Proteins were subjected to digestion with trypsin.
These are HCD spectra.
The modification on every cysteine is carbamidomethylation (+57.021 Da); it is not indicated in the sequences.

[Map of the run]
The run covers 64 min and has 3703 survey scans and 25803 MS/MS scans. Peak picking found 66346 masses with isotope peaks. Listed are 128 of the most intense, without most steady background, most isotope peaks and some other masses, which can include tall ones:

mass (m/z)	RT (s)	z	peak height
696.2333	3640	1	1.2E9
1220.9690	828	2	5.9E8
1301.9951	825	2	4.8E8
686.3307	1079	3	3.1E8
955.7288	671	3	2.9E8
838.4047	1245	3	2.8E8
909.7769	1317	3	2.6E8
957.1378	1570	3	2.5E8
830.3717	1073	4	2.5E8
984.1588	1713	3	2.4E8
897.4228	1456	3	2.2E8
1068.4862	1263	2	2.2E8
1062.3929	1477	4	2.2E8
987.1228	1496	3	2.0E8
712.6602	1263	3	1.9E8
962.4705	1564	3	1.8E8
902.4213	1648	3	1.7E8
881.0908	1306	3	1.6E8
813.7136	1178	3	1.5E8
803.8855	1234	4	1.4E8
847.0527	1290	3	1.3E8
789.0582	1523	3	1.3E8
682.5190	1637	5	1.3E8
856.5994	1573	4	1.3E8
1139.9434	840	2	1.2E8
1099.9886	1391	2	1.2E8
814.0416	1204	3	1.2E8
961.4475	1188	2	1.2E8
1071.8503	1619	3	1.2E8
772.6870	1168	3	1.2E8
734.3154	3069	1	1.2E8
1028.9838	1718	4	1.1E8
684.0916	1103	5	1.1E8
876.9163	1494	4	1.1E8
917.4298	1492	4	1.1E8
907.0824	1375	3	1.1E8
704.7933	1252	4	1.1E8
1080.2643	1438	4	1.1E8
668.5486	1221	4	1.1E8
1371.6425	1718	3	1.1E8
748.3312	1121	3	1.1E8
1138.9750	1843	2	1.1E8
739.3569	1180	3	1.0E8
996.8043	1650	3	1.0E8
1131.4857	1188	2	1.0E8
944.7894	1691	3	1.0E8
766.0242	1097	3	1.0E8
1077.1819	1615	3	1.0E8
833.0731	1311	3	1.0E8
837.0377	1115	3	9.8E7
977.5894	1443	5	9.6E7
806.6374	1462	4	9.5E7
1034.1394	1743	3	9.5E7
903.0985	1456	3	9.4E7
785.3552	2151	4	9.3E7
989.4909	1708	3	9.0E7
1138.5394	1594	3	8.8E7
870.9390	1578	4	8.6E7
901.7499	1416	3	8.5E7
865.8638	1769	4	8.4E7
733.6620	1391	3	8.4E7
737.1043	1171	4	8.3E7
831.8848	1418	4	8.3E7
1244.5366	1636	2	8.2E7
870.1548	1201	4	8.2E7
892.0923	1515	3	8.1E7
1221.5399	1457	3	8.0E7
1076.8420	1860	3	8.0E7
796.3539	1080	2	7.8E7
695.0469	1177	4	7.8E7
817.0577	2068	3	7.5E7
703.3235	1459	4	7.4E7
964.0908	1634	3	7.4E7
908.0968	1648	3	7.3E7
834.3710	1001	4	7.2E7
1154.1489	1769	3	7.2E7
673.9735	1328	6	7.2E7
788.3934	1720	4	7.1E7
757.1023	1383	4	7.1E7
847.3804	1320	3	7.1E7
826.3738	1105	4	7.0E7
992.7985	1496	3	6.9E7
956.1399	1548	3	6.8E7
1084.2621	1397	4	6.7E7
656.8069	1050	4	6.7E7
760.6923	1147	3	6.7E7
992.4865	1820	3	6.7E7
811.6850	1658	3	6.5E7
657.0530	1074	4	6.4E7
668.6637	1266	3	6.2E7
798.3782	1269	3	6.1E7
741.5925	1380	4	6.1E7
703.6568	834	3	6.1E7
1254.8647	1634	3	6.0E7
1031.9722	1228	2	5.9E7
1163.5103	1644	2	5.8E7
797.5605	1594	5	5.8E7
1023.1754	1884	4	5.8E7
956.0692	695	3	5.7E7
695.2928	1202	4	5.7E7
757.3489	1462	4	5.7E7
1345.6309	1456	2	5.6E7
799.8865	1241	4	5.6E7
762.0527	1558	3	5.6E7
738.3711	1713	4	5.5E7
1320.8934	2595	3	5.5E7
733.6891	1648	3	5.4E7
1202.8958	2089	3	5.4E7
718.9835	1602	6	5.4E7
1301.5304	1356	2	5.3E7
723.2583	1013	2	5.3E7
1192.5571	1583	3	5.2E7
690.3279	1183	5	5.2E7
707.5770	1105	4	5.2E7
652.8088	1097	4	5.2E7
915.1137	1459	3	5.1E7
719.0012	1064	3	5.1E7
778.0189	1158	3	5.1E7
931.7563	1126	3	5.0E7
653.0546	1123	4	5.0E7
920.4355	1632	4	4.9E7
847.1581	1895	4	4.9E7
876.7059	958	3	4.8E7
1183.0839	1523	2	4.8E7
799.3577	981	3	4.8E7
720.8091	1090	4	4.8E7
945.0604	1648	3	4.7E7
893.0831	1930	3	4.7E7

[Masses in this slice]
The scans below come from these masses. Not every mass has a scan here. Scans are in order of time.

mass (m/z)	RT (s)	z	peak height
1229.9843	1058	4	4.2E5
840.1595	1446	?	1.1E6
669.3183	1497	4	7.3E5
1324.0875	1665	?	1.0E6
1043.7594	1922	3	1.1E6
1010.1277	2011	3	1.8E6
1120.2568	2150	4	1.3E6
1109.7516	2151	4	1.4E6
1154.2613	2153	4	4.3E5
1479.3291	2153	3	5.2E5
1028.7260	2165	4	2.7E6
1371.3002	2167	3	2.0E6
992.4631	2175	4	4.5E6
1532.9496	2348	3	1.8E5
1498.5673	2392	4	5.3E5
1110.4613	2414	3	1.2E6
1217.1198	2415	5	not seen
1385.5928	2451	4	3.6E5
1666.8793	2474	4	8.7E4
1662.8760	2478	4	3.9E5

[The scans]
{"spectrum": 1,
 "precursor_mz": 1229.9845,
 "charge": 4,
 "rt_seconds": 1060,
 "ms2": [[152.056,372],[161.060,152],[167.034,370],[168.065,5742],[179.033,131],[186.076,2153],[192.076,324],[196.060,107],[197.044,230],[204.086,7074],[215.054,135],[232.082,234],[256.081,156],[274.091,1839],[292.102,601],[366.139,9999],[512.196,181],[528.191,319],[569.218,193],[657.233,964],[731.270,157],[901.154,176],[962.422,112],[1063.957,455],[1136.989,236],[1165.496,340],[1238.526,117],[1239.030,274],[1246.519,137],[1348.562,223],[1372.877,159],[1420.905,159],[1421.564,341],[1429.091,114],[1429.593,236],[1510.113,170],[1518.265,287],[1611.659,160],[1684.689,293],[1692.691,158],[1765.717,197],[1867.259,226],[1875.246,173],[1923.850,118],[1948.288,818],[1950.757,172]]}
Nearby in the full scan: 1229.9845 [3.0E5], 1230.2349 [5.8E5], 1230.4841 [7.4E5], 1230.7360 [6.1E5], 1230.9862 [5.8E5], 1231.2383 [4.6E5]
Matched peaks: nothing assigned
Sequence: unassigned

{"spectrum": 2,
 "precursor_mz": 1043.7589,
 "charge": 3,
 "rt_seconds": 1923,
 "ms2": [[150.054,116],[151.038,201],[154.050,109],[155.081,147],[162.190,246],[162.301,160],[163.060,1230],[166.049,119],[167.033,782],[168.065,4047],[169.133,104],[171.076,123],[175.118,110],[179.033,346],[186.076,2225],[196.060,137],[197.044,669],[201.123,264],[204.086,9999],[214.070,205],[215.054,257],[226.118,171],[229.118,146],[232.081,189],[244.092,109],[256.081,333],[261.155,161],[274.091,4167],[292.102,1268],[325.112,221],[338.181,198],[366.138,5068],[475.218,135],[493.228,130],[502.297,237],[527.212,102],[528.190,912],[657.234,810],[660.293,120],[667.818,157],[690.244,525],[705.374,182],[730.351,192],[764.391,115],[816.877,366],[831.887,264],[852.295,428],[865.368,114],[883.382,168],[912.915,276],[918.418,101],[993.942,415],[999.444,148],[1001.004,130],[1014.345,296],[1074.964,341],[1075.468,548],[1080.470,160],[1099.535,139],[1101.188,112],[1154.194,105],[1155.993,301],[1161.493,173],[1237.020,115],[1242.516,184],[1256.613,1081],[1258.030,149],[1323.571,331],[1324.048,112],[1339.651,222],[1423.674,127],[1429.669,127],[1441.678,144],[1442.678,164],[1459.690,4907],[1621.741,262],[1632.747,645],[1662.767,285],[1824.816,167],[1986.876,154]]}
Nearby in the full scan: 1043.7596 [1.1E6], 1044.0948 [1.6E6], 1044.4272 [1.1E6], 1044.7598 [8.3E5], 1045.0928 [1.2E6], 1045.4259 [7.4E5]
Matched peaks:
  168.065 ox HexNAc-2H2O
  186.076 ox HexNAc-H2O
  201.123 a2
  204.086 ox HexNAc
  229.118 b2
  244.092 internal DGA
  261.155 y2
  274.091 ox NeuAc-H2O
  292.102 ox NeuAc
  366.138 ox HexHexNAc
  475.218 b4-H2O
  493.228 b4
  502.297 y5
  527.212 internal YTFD
  528.190 ox Hex2HexNAc
  657.234 ox HexHexNAcNeuAc
  730.351 Y1 2+
  764.391 y7
  831.887 Y2 2+
  865.368 b8-H2O
  883.382 b8
  912.915 Y3 2+
  993.942 Y4 2+
  1074.964 Y5 2+
  1075.468 Y5 2+ isotope
  1256.613 Y0
  1459.690 Y1
  1662.767 Y2
  1824.816 Y3
  1986.876 Y4
Sequence: DIYTFDGALN[Glycan:HexNAc3Hex6NeuAc1]K - 0.90

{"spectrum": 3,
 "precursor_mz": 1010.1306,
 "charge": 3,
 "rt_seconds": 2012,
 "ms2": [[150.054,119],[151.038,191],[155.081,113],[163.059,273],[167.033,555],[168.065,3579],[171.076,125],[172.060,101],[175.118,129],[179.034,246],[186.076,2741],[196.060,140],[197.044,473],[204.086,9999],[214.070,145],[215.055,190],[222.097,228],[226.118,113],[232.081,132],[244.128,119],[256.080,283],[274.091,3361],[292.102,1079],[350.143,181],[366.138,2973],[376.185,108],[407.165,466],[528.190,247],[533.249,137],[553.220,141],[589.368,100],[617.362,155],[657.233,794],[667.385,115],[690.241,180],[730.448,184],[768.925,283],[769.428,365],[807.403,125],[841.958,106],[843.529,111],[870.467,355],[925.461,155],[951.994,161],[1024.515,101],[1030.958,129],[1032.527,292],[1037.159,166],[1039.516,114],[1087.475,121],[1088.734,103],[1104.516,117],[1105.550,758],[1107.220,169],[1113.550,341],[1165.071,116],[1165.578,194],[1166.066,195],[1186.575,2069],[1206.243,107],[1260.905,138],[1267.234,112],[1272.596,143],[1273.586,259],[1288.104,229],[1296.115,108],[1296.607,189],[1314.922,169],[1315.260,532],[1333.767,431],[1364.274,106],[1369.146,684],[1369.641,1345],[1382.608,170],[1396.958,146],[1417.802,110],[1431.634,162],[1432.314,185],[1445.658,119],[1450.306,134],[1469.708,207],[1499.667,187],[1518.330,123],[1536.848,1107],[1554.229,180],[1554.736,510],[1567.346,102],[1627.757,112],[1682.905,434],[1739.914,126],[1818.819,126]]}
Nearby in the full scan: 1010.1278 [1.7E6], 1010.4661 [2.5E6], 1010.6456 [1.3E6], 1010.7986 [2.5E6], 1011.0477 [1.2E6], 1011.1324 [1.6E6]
Matched peaks:
  168.065 ox HexNAc-2H2O
  186.076 ox HexNAc-H2O
  204.086 ox HexNAc
  244.128 b4-NH3 2+
  274.091 ox NeuAc-H2O
  292.102 ox NeuAc
  366.138 ox HexHexNAc
  376.185 internal LDF
  528.190 ox Hex2HexNAc
  589.368 a5
  617.362 b5
  657.233 ox HexHexNAcNeuAc
  667.385 Y0 2+
  730.448 b6
  768.925 Y1 2+
  769.428 Y1 2+ isotope
  841.958 Y1+Fuc 2+
  843.529 b7
  870.467 Y2 2+
  1032.527 Y4 2+
  1113.550 Y5 2+
  1333.767 Y0
  1536.848 Y1
  1682.905 Y1+Fuc
  1739.914 Y2
Sequence: KLDFIILN[Glycan:HexNAc3Hex4Fuc1NeuAc1]ETK - 0.90

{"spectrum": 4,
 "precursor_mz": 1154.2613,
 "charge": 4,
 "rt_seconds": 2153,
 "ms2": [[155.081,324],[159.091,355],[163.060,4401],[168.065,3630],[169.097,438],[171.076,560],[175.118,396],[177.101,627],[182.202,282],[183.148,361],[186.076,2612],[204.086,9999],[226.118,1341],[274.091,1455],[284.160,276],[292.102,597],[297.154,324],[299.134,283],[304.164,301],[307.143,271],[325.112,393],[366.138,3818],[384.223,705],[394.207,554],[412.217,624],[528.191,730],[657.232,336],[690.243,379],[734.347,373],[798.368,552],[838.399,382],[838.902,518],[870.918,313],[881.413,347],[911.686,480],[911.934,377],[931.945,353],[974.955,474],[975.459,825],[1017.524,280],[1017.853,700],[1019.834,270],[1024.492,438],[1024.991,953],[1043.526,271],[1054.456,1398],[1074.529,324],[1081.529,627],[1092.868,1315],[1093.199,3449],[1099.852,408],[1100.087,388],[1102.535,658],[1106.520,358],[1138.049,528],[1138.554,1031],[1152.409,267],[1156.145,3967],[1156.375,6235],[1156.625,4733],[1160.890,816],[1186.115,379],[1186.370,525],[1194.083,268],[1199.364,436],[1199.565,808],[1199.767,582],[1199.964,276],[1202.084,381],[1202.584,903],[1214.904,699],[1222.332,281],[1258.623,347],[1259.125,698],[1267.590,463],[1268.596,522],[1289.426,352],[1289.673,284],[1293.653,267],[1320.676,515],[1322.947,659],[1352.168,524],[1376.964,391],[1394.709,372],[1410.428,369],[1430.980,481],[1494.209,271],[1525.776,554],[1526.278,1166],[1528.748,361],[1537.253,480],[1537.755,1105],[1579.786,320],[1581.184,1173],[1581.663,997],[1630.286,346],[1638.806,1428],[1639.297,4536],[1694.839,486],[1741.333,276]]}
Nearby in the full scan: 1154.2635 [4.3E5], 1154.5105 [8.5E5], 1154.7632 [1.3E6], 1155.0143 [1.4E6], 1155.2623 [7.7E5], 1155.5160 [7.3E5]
Matched peaks:
  159.091 imm W
  168.065 ox HexNAc-2H2O
  175.118 y1
  186.076 ox HexNAc-H2O
  204.086 ox HexNAc
  297.154 internal AQP
  366.138 ox HexHexNAc
  528.191 ox Hex2HexNAc
  838.399 y15 2+
  838.902 y15 2+ isotope
  974.955 y17 2+
  975.459 y17 2+ isotope
  1024.492 y18 2+
  1024.991 y18 2+ isotope
  1092.868 Y1 3+
  1093.199 Y1 3+ isotope
  1102.535 y20 2+
  1138.049 y21 2+
  1138.554 y21 2+ isotope
  1202.084 y22 2+
  1202.584 y22 2+ isotope
  1258.623 y23 2+
  1259.125 y23 2+ isotope
  1268.596 Y4 3+
  1537.253 Y0 2+
  1537.755 Y0 2+ isotope
  1638.806 Y1 2+
  1639.297 Y1 2+ isotope
Sequence: VNGTWLQAGVVSWGEGCAQPNRPGIYTR carrying about 1541 Da of N-glycan of unsettled composition - 0.90

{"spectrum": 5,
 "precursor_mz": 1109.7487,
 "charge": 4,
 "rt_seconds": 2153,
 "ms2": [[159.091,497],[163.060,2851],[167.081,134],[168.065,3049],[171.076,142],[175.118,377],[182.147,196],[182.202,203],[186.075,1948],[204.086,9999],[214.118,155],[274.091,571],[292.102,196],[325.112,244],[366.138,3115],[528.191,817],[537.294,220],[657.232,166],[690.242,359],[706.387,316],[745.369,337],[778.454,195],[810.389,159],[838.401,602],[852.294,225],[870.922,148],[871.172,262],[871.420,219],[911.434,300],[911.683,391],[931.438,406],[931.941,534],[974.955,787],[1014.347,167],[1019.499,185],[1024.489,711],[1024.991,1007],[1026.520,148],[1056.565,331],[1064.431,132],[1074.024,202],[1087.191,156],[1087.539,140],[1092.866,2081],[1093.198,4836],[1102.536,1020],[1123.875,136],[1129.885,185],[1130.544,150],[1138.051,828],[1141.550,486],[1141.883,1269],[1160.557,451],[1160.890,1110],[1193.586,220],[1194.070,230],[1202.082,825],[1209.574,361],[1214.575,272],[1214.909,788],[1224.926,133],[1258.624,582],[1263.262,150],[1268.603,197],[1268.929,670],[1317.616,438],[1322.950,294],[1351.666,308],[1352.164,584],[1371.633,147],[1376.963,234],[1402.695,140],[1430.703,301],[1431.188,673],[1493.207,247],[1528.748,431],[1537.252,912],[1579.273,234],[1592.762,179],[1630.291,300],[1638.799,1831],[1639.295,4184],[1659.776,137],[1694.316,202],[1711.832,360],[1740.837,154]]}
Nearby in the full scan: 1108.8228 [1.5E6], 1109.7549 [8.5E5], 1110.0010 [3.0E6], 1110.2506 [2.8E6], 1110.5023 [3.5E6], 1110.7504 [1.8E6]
Matched peaks:
  159.091 imm W
  168.065 ox HexNAc-2H2O
  175.118 y1
  186.075 ox HexNAc-H2O
  204.086 ox HexNAc
  214.118 b2
  366.138 ox HexHexNAc
  528.191 ox Hex2HexNAc
  537.294 y9 2+
  706.387 y6
  745.369 y13 2+
  838.401 y15 2+
  931.438 y16 2+
  931.941 y16 2+ isotope
  974.955 y17 2+
  1024.489 y18 2+
  1024.991 y18 2+ isotope
  1056.565 y9-NH3
  1074.024 y19 2+
  1092.866 Y1 3+
  1093.198 Y1 3+ isotope
  1102.536 y20 2+
  1138.051 y21 2+
  1141.550 Y1+Fuc 3+
  1141.883 Y1+Fuc 3+ isotope
  1160.557 Y2 3+
  1160.890 Y2 3+ isotope
  1202.082 y22 2+
  1214.575 Y3 3+
  1214.909 Y3 3+ isotope
  1258.624 y23 2+
  1268.603 Y4 3+
  1268.929 Y4 3+ isotope
  1351.666 y24 2+
  1352.164 y24 2+ isotope
  1430.703 y26 2+
  1537.252 Y0 2+
  1638.799 Y1 2+
  1639.295 Y1 2+ isotope
  1711.832 Y1+Fuc 2+
Sequence: VNGTWLQAGVVSWGEGCAQPNRPGIYTR plus an N-glycan near 1362 Da; its composition is open - 0.90

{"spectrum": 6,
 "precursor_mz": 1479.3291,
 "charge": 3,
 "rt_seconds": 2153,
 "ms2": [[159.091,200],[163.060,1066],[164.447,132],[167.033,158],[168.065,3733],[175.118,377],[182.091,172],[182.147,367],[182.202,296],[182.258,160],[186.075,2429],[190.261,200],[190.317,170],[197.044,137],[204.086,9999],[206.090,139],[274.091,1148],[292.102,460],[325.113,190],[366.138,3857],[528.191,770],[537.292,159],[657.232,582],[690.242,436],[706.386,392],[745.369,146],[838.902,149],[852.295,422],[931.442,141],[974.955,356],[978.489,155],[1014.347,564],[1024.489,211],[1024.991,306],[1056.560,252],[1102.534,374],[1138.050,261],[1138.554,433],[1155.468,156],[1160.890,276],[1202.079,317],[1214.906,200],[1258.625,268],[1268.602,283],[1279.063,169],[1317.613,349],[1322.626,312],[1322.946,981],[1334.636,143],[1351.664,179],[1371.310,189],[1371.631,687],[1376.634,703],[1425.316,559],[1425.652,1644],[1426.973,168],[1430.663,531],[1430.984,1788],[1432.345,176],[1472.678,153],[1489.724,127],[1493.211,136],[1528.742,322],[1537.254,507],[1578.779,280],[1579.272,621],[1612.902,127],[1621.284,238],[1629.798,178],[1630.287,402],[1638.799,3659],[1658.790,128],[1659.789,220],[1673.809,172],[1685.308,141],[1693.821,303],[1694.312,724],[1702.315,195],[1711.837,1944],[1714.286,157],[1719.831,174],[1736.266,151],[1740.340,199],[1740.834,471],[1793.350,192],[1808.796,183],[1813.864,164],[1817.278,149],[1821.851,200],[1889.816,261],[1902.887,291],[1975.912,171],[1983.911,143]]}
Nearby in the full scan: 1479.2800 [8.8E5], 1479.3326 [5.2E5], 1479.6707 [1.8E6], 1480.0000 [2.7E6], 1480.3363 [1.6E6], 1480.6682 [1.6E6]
Matched peaks:
  159.091 imm W
  168.065 ox HexNAc-2H2O
  175.118 y1
  186.075 ox HexNAc-H2O
  204.086 ox HexNAc
  366.138 ox HexHexNAc
  528.191 ox Hex2HexNAc
  537.292 y9 2+
  706.386 y6
  745.369 y13 2+
  931.442 y16 2+
  974.955 y17 2+
  1024.489 y18 2+
  1024.991 y18 2+ isotope
  1056.560 y9-NH3
  1102.534 y20 2+
  1138.050 y21 2+
  1138.554 y21 2+ isotope
  1202.079 y22 2+
  1258.625 y23 2+
  1268.602 Y4 3+
  1351.664 y24 2+
  1489.724 y13
  1537.254 Y0 2+
  1638.799 Y1 2+
  1740.340 Y2 2+
  1740.834 Y2 2+ isotope
  1983.911 b19-NH3
Sequence: VNGTWLQAGVVSWGEGCAQPNRPGIYTR with an N-glycan of about 1362 Da, composition not settled - 0.90

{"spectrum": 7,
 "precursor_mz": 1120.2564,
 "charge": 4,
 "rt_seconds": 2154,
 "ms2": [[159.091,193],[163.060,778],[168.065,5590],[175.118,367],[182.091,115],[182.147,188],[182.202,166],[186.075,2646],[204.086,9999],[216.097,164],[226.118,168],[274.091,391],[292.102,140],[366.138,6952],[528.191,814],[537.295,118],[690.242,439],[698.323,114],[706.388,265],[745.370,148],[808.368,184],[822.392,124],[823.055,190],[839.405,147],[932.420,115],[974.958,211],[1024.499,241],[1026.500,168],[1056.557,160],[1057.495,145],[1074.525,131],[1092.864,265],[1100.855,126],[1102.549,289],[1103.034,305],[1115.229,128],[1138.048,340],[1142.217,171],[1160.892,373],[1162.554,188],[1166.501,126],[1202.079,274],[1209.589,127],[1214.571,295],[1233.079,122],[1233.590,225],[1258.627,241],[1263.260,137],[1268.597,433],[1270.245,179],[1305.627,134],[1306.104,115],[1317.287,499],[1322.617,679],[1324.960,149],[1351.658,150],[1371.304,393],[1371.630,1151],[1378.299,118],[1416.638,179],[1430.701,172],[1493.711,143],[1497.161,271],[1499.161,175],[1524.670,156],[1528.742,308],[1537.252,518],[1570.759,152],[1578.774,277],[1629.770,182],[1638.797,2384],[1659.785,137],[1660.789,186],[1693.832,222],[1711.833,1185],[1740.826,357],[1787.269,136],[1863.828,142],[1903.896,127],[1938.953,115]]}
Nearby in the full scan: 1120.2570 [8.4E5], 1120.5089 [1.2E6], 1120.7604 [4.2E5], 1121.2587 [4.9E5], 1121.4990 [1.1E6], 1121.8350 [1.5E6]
Matched peaks:
  159.091 imm W
  168.065 ox HexNAc-2H2O
  175.118 y1
  186.075 ox HexNAc-H2O
  204.086 ox HexNAc
  226.118 internal QP
  366.138 ox HexHexNAc
  528.191 ox Hex2HexNAc
  537.295 y9 2+
  706.388 y6
  745.370 y13 2+
  839.405 y23 3+
  974.958 y17 2+
  1024.499 y18 2+
  1056.557 y9-NH3
  1092.864 Y1 3+
  1102.549 y20 2+
  1138.048 y21 2+
  1202.079 y22 2+
  1214.571 Y3 3+
  1233.079 b23 2+
  1233.590 b23 2+ isotope
  1258.627 y23 2+
  1268.597 Y4 3+
  1322.617 Y5 3+
  1351.658 y24 2+
  1430.701 y26 2+
  1537.252 Y0 2+
  1638.797 Y1 2+
  1711.833 Y1+Fuc 2+
Sequence: VNGTWLQAGVVSWGEGCAQPNRPGIYTR with an N-glycan of about 1403 Da, composition not settled, taking the precursor as the M+1 isotope peak - 0.90

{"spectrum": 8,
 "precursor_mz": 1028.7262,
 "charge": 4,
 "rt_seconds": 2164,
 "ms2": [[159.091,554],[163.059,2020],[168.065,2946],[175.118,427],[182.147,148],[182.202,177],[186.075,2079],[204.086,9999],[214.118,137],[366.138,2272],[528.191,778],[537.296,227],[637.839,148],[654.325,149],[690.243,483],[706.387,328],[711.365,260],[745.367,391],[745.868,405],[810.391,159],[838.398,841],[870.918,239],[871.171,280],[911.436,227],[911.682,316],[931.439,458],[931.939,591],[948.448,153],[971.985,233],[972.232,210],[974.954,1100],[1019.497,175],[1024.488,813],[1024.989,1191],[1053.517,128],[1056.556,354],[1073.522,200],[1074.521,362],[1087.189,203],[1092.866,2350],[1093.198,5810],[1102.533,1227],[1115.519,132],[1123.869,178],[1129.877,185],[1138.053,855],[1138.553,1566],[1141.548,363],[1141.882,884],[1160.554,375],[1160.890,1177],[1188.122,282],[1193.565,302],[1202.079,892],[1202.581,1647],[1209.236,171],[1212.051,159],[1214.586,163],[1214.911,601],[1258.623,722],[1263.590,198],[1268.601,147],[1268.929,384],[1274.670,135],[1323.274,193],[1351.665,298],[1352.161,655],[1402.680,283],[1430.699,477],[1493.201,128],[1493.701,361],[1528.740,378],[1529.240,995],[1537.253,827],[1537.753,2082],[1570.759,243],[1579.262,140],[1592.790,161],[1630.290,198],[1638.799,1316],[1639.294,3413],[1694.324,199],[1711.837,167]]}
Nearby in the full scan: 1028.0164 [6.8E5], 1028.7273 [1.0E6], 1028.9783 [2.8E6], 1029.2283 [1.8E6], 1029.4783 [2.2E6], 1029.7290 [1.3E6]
Matched peaks:
  159.091 imm W
  168.065 ox HexNAc-2H2O
  175.118 y1
  186.075 ox HexNAc-H2O
  204.086 ox HexNAc
  214.118 b2
  366.138 ox HexHexNAc
  528.191 ox Hex2HexNAc
  537.296 y9 2+
  654.325 b6-NH3
  706.387 y6
  745.367 y13 2+
  745.868 y13 2+ isotope
  838.398 y15 2+
  931.439 y16 2+
  931.939 y16 2+ isotope
  974.954 y17 2+
  1024.488 y18 2+
  1024.989 y18 2+ isotope
  1056.556 y9-NH3
  1092.866 Y1 3+
  1093.198 Y1 3+ isotope
  1102.533 y20 2+
  1138.053 y21 2+
  1138.553 y21 2+ isotope
  1141.548 Y1+Fuc 3+
  1141.882 Y1+Fuc 3+ isotope
  1160.554 Y2 3+
  1160.890 Y2 3+ isotope
  1193.565 y22-NH3 2+
  1202.079 y22 2+
  1202.581 y22 2+ isotope
  1209.236 Y2+Fuc 3+
  1258.623 y23 2+
  1268.601 Y4 3+
  1268.929 Y4 3+ isotope
  1351.665 y24 2+
  1352.161 y24 2+ isotope
  1430.699 y26 2+
  1537.253 Y0 2+
  1537.753 Y0 2+ isotope
  1638.799 Y1 2+
  1639.294 Y1 2+ isotope
Sequence: VN[Glycan:HexNAc2Hex3Fuc1]GTWLQAGVVSWGEGCAQPNRPGIYTR - 0.90

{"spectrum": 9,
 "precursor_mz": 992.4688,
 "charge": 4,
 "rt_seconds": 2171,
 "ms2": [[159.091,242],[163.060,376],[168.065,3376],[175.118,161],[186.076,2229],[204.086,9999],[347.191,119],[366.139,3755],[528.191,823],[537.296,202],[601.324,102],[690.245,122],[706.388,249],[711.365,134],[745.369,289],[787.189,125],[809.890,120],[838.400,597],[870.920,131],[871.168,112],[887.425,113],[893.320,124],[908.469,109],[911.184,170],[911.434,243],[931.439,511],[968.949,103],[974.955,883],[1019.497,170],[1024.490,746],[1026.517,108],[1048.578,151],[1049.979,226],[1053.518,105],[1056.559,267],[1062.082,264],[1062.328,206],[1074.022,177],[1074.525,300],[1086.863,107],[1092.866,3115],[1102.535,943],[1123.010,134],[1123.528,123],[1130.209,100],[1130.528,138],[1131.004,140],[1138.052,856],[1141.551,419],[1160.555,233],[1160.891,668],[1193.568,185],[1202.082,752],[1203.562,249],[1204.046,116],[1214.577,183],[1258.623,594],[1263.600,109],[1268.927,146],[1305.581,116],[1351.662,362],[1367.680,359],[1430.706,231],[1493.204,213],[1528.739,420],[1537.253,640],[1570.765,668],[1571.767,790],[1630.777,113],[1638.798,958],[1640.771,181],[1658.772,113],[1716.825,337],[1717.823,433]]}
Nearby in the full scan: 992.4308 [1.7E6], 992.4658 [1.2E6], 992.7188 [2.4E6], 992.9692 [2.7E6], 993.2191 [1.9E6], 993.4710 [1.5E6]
Matched peaks:
  159.091 imm W
  168.065 ox HexNAc-2H2O
  175.118 y1
  186.076 ox HexNAc-H2O
  204.086 ox HexNAc
  366.139 ox HexHexNAc
  528.191 ox Hex2HexNAc
  537.296 y9 2+
  601.324 y10 2+
  706.388 y6
  745.369 y13 2+
  809.890 y14 2+
  838.400 y15 2+
  911.184 Y3 4+
  911.434 Y3 4+ isotope
  931.439 y16 2+
  974.955 y17 2+
  1024.490 y18 2+
  1056.559 y9-NH3
  1074.022 y19 2+
  1074.525 y19 2+ isotope
  1092.866 Y1 3+
  1102.535 y20 2+
  1138.052 y21 2+
  1160.555 Y2 3+
  1160.891 Y2 3+ isotope
  1193.568 y22-NH3 2+
  1202.082 y22 2+
  1214.577 Y3 3+
  1258.623 y23 2+
  1351.662 y24 2+
  1430.706 y26 2+
  1537.253 Y0 2+
  1638.798 Y1 2+
  1658.772 y15-NH3
Sequence: VNGTWLQAGVVSWGEGCAQPNRPGIYTR with an N-glycan of about 892 Da, composition not settled, taking the precursor as the M+1 isotope peak - 0.90

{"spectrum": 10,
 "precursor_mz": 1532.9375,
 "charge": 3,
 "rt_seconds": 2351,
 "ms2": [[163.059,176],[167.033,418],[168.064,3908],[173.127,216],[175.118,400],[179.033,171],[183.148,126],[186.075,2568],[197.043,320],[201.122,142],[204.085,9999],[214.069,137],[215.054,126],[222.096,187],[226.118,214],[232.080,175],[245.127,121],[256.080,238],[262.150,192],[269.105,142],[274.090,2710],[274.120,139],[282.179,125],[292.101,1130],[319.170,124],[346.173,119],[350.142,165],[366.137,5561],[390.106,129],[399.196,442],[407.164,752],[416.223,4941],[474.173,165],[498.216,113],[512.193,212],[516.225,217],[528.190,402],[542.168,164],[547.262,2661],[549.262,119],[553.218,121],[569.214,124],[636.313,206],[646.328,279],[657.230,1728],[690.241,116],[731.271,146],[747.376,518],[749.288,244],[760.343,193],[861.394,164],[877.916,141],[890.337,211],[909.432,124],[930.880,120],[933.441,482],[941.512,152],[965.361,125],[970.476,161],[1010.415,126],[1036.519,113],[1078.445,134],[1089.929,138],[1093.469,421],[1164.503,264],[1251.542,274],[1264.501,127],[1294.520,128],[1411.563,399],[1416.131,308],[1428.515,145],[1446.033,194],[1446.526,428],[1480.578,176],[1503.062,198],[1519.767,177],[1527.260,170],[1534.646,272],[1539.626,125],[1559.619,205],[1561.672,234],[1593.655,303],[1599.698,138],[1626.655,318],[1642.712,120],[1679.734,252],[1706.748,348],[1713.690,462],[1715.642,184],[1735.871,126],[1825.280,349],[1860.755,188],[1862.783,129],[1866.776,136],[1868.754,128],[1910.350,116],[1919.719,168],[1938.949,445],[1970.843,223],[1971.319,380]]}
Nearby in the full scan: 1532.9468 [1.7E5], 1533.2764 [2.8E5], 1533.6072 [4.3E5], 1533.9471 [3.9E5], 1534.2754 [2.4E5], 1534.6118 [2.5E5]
Matched peaks:
  173.127 a2
  175.118 y1
  201.122 b2
  262.150 y2
  319.170 y3
  346.173 internal PFT
  390.106 internal CND
  399.196 y4-NH3
  416.223 y4
  498.216 b5-H2O
  516.225 b5
  547.262 y5
  646.328 y6
  747.376 y7
  749.288 internal PFTCQD
  760.343 b7
  861.394 b8
  930.880 y17 2+
  933.441 y9
  1089.929 y20 2+
  1093.469 y10
  1164.503 y11
  1251.542 y12
  1264.501 b11
  1411.563 y13
  1446.033 y25 2+
  1446.526 y25 2+ isotope
  1480.578 b13
  1527.260 precursor-NH3 3+
  1539.626 y14
  1593.655 b14
  1626.655 y15
  1706.748 b15
  1713.690 y16
  1715.642 y30-H2O 2+
  1860.755 y17
  1866.776 b16
Sequence: SLADEPFTCQDSELLCNDCYCSAFSSQCSACGETVMPGSR - 0.99

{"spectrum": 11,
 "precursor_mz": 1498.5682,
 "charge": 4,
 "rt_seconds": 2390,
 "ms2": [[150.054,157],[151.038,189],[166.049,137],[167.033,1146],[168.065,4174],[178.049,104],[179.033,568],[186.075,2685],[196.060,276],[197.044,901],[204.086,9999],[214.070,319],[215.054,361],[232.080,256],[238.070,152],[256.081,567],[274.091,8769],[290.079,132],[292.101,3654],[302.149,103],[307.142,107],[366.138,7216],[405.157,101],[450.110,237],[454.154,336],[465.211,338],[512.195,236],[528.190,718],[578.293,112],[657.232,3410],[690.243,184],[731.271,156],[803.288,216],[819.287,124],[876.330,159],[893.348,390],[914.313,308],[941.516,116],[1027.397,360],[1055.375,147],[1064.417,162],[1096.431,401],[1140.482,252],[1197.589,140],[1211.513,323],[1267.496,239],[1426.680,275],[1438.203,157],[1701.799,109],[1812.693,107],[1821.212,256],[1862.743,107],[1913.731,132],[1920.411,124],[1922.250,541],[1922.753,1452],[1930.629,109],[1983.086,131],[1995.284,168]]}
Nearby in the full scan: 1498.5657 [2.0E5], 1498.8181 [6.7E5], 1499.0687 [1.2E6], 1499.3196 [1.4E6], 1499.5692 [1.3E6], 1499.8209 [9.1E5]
Matched peaks:
  168.065 ox HexNAc-2H2O
  186.075 ox HexNAc-H2O
  204.086 ox HexNAc
  274.091 ox NeuAc-H2O
  290.079 b2
  292.101 ox NeuAc
  302.149 internal PFG
  307.142 y2
  366.138 ox HexHexNAc
  405.157 internal CPF
  450.110 b3
  465.211 y4
  512.195 ox HexHexNAcFuc
  528.190 ox Hex2HexNAc
  578.293 internal PFGYI
  657.232 ox HexHexNAcNeuAc
  876.330 y8-NH3
  914.313 b7
  1027.397 b8
  1064.417 y10
  1140.482 b9
  1211.513 b10
  1922.250 Y1 2+
  1922.753 Y1 2+ isotope
  1995.284 Y1+Fuc 2+
Sequence: CECPFGYILAGNECVDTDECSVGNPCGNGTCK and an N-glycan of composition HexNAc4Hex5Fuc1NeuAc2 (+2350.830 Da), position not fixed by the fragments - 0.90

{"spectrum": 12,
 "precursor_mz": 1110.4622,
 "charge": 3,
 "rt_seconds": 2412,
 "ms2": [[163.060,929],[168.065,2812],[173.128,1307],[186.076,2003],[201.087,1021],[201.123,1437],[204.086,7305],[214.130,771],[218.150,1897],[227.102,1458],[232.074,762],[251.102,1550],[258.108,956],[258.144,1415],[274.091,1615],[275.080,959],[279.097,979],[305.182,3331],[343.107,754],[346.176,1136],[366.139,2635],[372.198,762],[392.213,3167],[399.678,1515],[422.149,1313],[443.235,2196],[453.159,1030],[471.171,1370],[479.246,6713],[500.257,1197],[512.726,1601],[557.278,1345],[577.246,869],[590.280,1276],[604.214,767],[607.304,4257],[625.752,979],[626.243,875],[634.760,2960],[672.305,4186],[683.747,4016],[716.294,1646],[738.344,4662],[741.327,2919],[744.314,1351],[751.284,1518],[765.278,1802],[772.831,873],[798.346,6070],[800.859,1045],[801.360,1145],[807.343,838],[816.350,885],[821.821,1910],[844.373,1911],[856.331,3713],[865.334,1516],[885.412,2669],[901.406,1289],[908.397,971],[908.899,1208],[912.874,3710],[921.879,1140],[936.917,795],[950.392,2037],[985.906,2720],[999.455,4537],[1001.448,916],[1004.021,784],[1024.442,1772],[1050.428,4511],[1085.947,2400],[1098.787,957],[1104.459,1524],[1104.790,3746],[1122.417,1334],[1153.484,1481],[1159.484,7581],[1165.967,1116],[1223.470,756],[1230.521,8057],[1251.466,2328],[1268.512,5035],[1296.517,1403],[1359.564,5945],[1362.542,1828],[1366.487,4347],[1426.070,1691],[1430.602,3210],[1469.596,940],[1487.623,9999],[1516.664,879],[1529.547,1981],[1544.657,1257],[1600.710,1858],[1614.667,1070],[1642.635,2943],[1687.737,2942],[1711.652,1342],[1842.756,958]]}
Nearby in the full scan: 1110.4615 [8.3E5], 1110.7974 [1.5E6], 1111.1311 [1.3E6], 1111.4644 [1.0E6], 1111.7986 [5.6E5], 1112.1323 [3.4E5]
Matched peaks:
  201.087 internal AE
  201.123 y2-NH3
  214.130 b2
  218.150 y2
  227.102 internal PE
  232.074 internal AC
  251.102 internal DY-CO
  258.108 internal GAE
  258.144 internal SLG
  275.080 internal CN
  279.097 internal DY
  305.182 y3
  372.198 b4
  392.213 y4
  399.678 b10-H3PO4 2+
  422.149 internal CNF
  443.235 b5
  471.171 internal PEED
  479.246 y5
  500.257 b6
  512.726 b12-H3PO4 2+
  557.278 b7
  577.246 b13-H3PO4 2+
  590.280 y6-NH3
  607.304 y6
  634.760 b14-H3PO4 2+
  672.305 b8
  683.747 b14 2+
  716.294 b15-H3PO4 2+
  738.344 y7
  741.327 b9-H3PO4
  744.314 y14 2+
  765.278 b15 2+
  772.831 b16-H3PO4 2+
  798.346 b10-H3PO4
  800.859 y15 2+
  801.360 y15 2+ isotope
  816.350 b17-H3PO4 2+
  821.821 b16 2+
  844.373 y16 2+
  856.331 b17-H2O 2+
  865.334 b17 2+
  885.412 y8
  901.406 b19-H3PO4 2+
  912.874 b18-H2O 2+
  921.879 b18 2+
  936.917 b20-H3PO4 2+
  950.392 b19 2+
  985.906 b20 2+
  999.455 y9
  1001.448 b21-H3PO4 2+
  1024.442 b12-H3PO4
  1050.428 b21 2+
  1085.947 b22 2+
  1104.459 precursor-H2O 3+
  1104.790 precursor-NH3 3+
  1122.417 b12
  1153.484 b13-H3PO4
  1159.484 y10
  1165.967 b23 2+
  1223.470 a13
  1230.521 y11
  1251.466 b13
  1268.512 b14-H3PO4
  1296.517 b25 2+
  1359.564 y12
  1366.487 b14
  1426.070 b27 2+
  1430.602 y13
  1469.596 b28 2+
  1487.623 y14
  1529.547 b15
  1544.657 b16-H3PO4
  1600.710 y15
  1642.635 b16
  1687.737 y16
  1711.652 b17-H2O
  1842.756 b18
Sequence: RGTGAGGDS[Phospho]GPEEDYLSLGAEACNFMQSSSAK - 0.98

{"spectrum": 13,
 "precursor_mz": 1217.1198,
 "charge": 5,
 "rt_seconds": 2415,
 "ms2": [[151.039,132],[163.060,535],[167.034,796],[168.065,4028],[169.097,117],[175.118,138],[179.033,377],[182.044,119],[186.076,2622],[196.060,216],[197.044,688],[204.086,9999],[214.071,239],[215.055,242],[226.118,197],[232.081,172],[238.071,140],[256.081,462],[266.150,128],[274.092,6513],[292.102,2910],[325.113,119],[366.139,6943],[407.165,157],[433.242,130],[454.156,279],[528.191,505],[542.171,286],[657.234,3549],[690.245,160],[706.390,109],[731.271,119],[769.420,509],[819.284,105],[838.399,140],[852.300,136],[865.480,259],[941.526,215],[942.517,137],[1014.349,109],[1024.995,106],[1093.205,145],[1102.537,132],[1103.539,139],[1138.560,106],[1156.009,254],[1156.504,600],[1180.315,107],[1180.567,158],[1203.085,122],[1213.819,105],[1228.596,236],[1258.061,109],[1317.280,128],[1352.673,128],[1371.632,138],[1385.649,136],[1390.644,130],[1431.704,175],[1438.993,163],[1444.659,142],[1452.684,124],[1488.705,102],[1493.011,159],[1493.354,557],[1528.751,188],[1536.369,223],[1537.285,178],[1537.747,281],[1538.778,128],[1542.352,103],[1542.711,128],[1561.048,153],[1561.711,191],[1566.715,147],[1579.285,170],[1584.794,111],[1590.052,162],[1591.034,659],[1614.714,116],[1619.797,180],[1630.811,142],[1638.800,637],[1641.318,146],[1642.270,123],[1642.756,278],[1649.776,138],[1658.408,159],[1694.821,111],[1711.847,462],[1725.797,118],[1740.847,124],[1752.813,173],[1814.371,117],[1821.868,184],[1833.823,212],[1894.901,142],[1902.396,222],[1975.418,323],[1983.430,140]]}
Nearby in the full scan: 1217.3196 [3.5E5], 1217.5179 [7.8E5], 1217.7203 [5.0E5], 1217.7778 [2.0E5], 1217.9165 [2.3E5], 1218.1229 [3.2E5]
Matched peaks: nothing assigned
Sequence: unknown

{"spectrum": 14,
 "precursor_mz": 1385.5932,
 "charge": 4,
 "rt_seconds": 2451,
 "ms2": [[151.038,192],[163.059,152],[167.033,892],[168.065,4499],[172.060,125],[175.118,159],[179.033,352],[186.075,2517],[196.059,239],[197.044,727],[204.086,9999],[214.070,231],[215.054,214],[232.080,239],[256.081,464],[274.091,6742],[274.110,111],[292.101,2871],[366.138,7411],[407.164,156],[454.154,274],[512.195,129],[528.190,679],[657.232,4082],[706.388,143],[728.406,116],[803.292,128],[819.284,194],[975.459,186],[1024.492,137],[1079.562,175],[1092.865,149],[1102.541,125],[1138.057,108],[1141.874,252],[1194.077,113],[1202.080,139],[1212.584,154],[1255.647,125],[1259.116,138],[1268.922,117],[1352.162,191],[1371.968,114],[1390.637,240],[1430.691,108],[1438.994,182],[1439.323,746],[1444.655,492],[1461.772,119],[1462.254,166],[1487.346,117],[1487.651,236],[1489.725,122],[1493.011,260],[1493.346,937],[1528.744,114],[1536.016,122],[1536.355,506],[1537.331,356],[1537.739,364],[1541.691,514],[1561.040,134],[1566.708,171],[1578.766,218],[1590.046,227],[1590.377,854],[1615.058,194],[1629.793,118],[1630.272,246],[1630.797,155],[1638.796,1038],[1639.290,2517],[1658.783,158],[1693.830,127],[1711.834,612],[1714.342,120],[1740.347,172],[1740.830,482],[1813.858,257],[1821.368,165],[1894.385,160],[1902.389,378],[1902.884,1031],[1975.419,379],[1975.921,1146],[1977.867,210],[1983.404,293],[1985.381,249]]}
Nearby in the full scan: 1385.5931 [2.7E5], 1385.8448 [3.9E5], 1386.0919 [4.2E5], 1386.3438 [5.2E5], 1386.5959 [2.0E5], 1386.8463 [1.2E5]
Matched peaks:
  168.065 ox HexNAc-2H2O
  175.118 y1
  186.075 ox HexNAc-H2O
  204.086 ox HexNAc
  274.091 ox NeuAc-H2O
  292.101 ox NeuAc
  366.138 ox HexHexNAc
  512.195 ox HexHexNAcFuc
  528.190 ox Hex2HexNAc
  657.232 ox HexHexNAcNeuAc
  706.388 y6
  1024.492 y18 2+
  1092.865 Y1 3+
  1102.541 y20 2+
  1138.057 y21 2+
  1202.080 y22 2+
  1255.647 y11-NH3
  1430.691 y26 2+
  1489.725 y13
  1638.796 Y1 2+
  1639.290 Y1 2+ isotope
  1658.783 y15-NH3
  1711.834 Y1+Fuc 2+
  1740.347 Y2 2+
  1821.368 Y3 2+
  1902.389 Y4 2+
  1902.884 Y4 2+ isotope
  1983.404 Y5 2+
Sequence: VN[Glycan:HexNAc2Hex10Fuc1NeuAc1]GTWLQAGVVSWGEGCAQPNRPGIYTR isolated at M+2 - 0.90

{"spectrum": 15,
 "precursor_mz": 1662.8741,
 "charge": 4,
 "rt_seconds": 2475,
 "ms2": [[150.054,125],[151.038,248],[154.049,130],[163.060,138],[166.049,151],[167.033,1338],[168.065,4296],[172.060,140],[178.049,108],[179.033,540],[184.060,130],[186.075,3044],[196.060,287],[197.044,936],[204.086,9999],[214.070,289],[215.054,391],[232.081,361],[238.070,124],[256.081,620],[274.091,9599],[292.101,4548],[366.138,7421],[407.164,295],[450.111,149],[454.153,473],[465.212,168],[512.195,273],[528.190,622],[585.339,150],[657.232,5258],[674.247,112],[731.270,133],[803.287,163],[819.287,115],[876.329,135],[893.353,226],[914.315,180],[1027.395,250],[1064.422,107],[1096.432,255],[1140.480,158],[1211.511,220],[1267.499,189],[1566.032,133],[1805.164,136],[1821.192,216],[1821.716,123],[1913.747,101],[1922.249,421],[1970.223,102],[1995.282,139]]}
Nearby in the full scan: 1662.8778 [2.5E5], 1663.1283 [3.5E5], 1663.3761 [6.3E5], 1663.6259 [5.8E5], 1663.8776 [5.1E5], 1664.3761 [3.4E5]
Matched peaks: nothing assigned
Sequence: not identified

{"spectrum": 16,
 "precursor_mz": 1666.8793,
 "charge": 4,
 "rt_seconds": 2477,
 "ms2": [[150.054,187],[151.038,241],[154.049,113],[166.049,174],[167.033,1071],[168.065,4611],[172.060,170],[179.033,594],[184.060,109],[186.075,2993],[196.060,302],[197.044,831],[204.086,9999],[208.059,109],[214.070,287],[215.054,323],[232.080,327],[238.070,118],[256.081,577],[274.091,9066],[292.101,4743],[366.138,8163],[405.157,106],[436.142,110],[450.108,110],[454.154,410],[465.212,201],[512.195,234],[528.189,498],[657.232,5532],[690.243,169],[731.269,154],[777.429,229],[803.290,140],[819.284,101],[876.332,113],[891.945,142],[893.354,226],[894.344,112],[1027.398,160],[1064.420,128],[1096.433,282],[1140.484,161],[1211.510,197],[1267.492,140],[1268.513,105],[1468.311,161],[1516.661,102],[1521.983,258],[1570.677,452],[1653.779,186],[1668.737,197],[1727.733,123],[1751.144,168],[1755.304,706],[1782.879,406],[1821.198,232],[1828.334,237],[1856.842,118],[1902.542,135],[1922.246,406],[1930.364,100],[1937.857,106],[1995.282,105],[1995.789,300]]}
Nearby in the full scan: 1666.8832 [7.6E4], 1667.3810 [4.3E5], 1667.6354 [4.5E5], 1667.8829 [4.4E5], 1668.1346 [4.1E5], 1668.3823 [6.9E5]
Matched peaks:
  168.065 ox HexNAc-2H2O
  186.075 ox HexNAc-H2O
  204.086 ox HexNAc
  274.091 ox NeuAc-H2O
  292.101 ox NeuAc
  366.138 ox HexHexNAc
  405.157 internal CPF
  450.108 b3
  465.212 y4
  512.195 ox HexHexNAcFuc
  528.189 ox Hex2HexNAc
  657.232 ox HexHexNAcNeuAc
  876.332 y8-NH3
  893.354 y8
  1027.398 b8
  1064.420 y10
  1140.484 b9
  1211.510 b10
  1922.246 Y1 2+
  1995.282 Y1+Fuc 2+
  1995.789 Y1+Fuc 2+ isotope
Sequence: CECPFGYILAGNECVDTDECSVGNPCGNGTCK carrying about 3024 Da of N-glycan of unsettled composition - 0.90

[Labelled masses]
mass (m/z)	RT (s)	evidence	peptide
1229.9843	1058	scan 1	unknown
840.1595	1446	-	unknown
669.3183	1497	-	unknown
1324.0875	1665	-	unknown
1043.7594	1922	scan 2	DIYTFDGALN[Glycan:HexNAc3Hex6NeuAc1]K
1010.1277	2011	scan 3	KLDFIILN[Glycan:HexNAc3Hex4Fuc1NeuAc1]ETK
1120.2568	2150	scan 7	VNGTWLQAGVVSWGEGCAQPNRPGIYTR with an N-glycan of about 1403 Da, composition not settled, taking the precursor as the M+1 isotope peak
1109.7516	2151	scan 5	VNGTWLQAGVVSWGEGCAQPNRPGIYTR with an N-glycan of about 1362 Da, composition not settled
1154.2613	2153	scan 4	VNGTWLQAGVVSWGEGCAQPNRPGIYTR carrying about 1541 Da of N-glycan of unsettled composition
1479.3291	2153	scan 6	VNGTWLQAGVVSWGEGCAQPNRPGIYTR plus an N-glycan near 1362 Da; its composition is open
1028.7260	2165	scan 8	VN[Glycan:HexNAc2Hex3Fuc1]GTWLQAGVVSWGEGCAQPNRPGIYTR
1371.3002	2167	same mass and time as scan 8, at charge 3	VN[Glycan:HexNAc2Hex3Fuc1]GTWLQAGVVSWGEGCAQPNRPGIYTR
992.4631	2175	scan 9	VNGTWLQAGVVSWGEGCAQPNRPGIYTR carrying about 892 Da of N-glycan of unsettled composition, taking the precursor as the M+1 isotope peak
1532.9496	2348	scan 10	SLADEPFTCQDSELLCNDCYCSAFSSQCSACGETVMPGSR
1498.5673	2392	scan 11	CECPFGYILAGNECVDTDECSVGNPCGNGTCK, carrying an N-glycan of composition HexNAc4Hex5Fuc1NeuAc2 (+2350.830 Da) at an undetermined site
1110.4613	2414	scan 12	RGTGAGGDS[Phospho]GPEEDYLSLGAEACNFMQSSSAK
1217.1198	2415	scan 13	unknown
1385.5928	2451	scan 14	VN[Glycan:HexNAc2Hex10Fuc1NeuAc1]GTWLQAGVVSWGEGCAQPNRPGIYTR isolated at M+2
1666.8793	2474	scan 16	CECPFGYILAGNECVDTDECSVGNPCGNGTCK plus an N-glycan near 3024 Da; its composition is open
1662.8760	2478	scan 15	unknown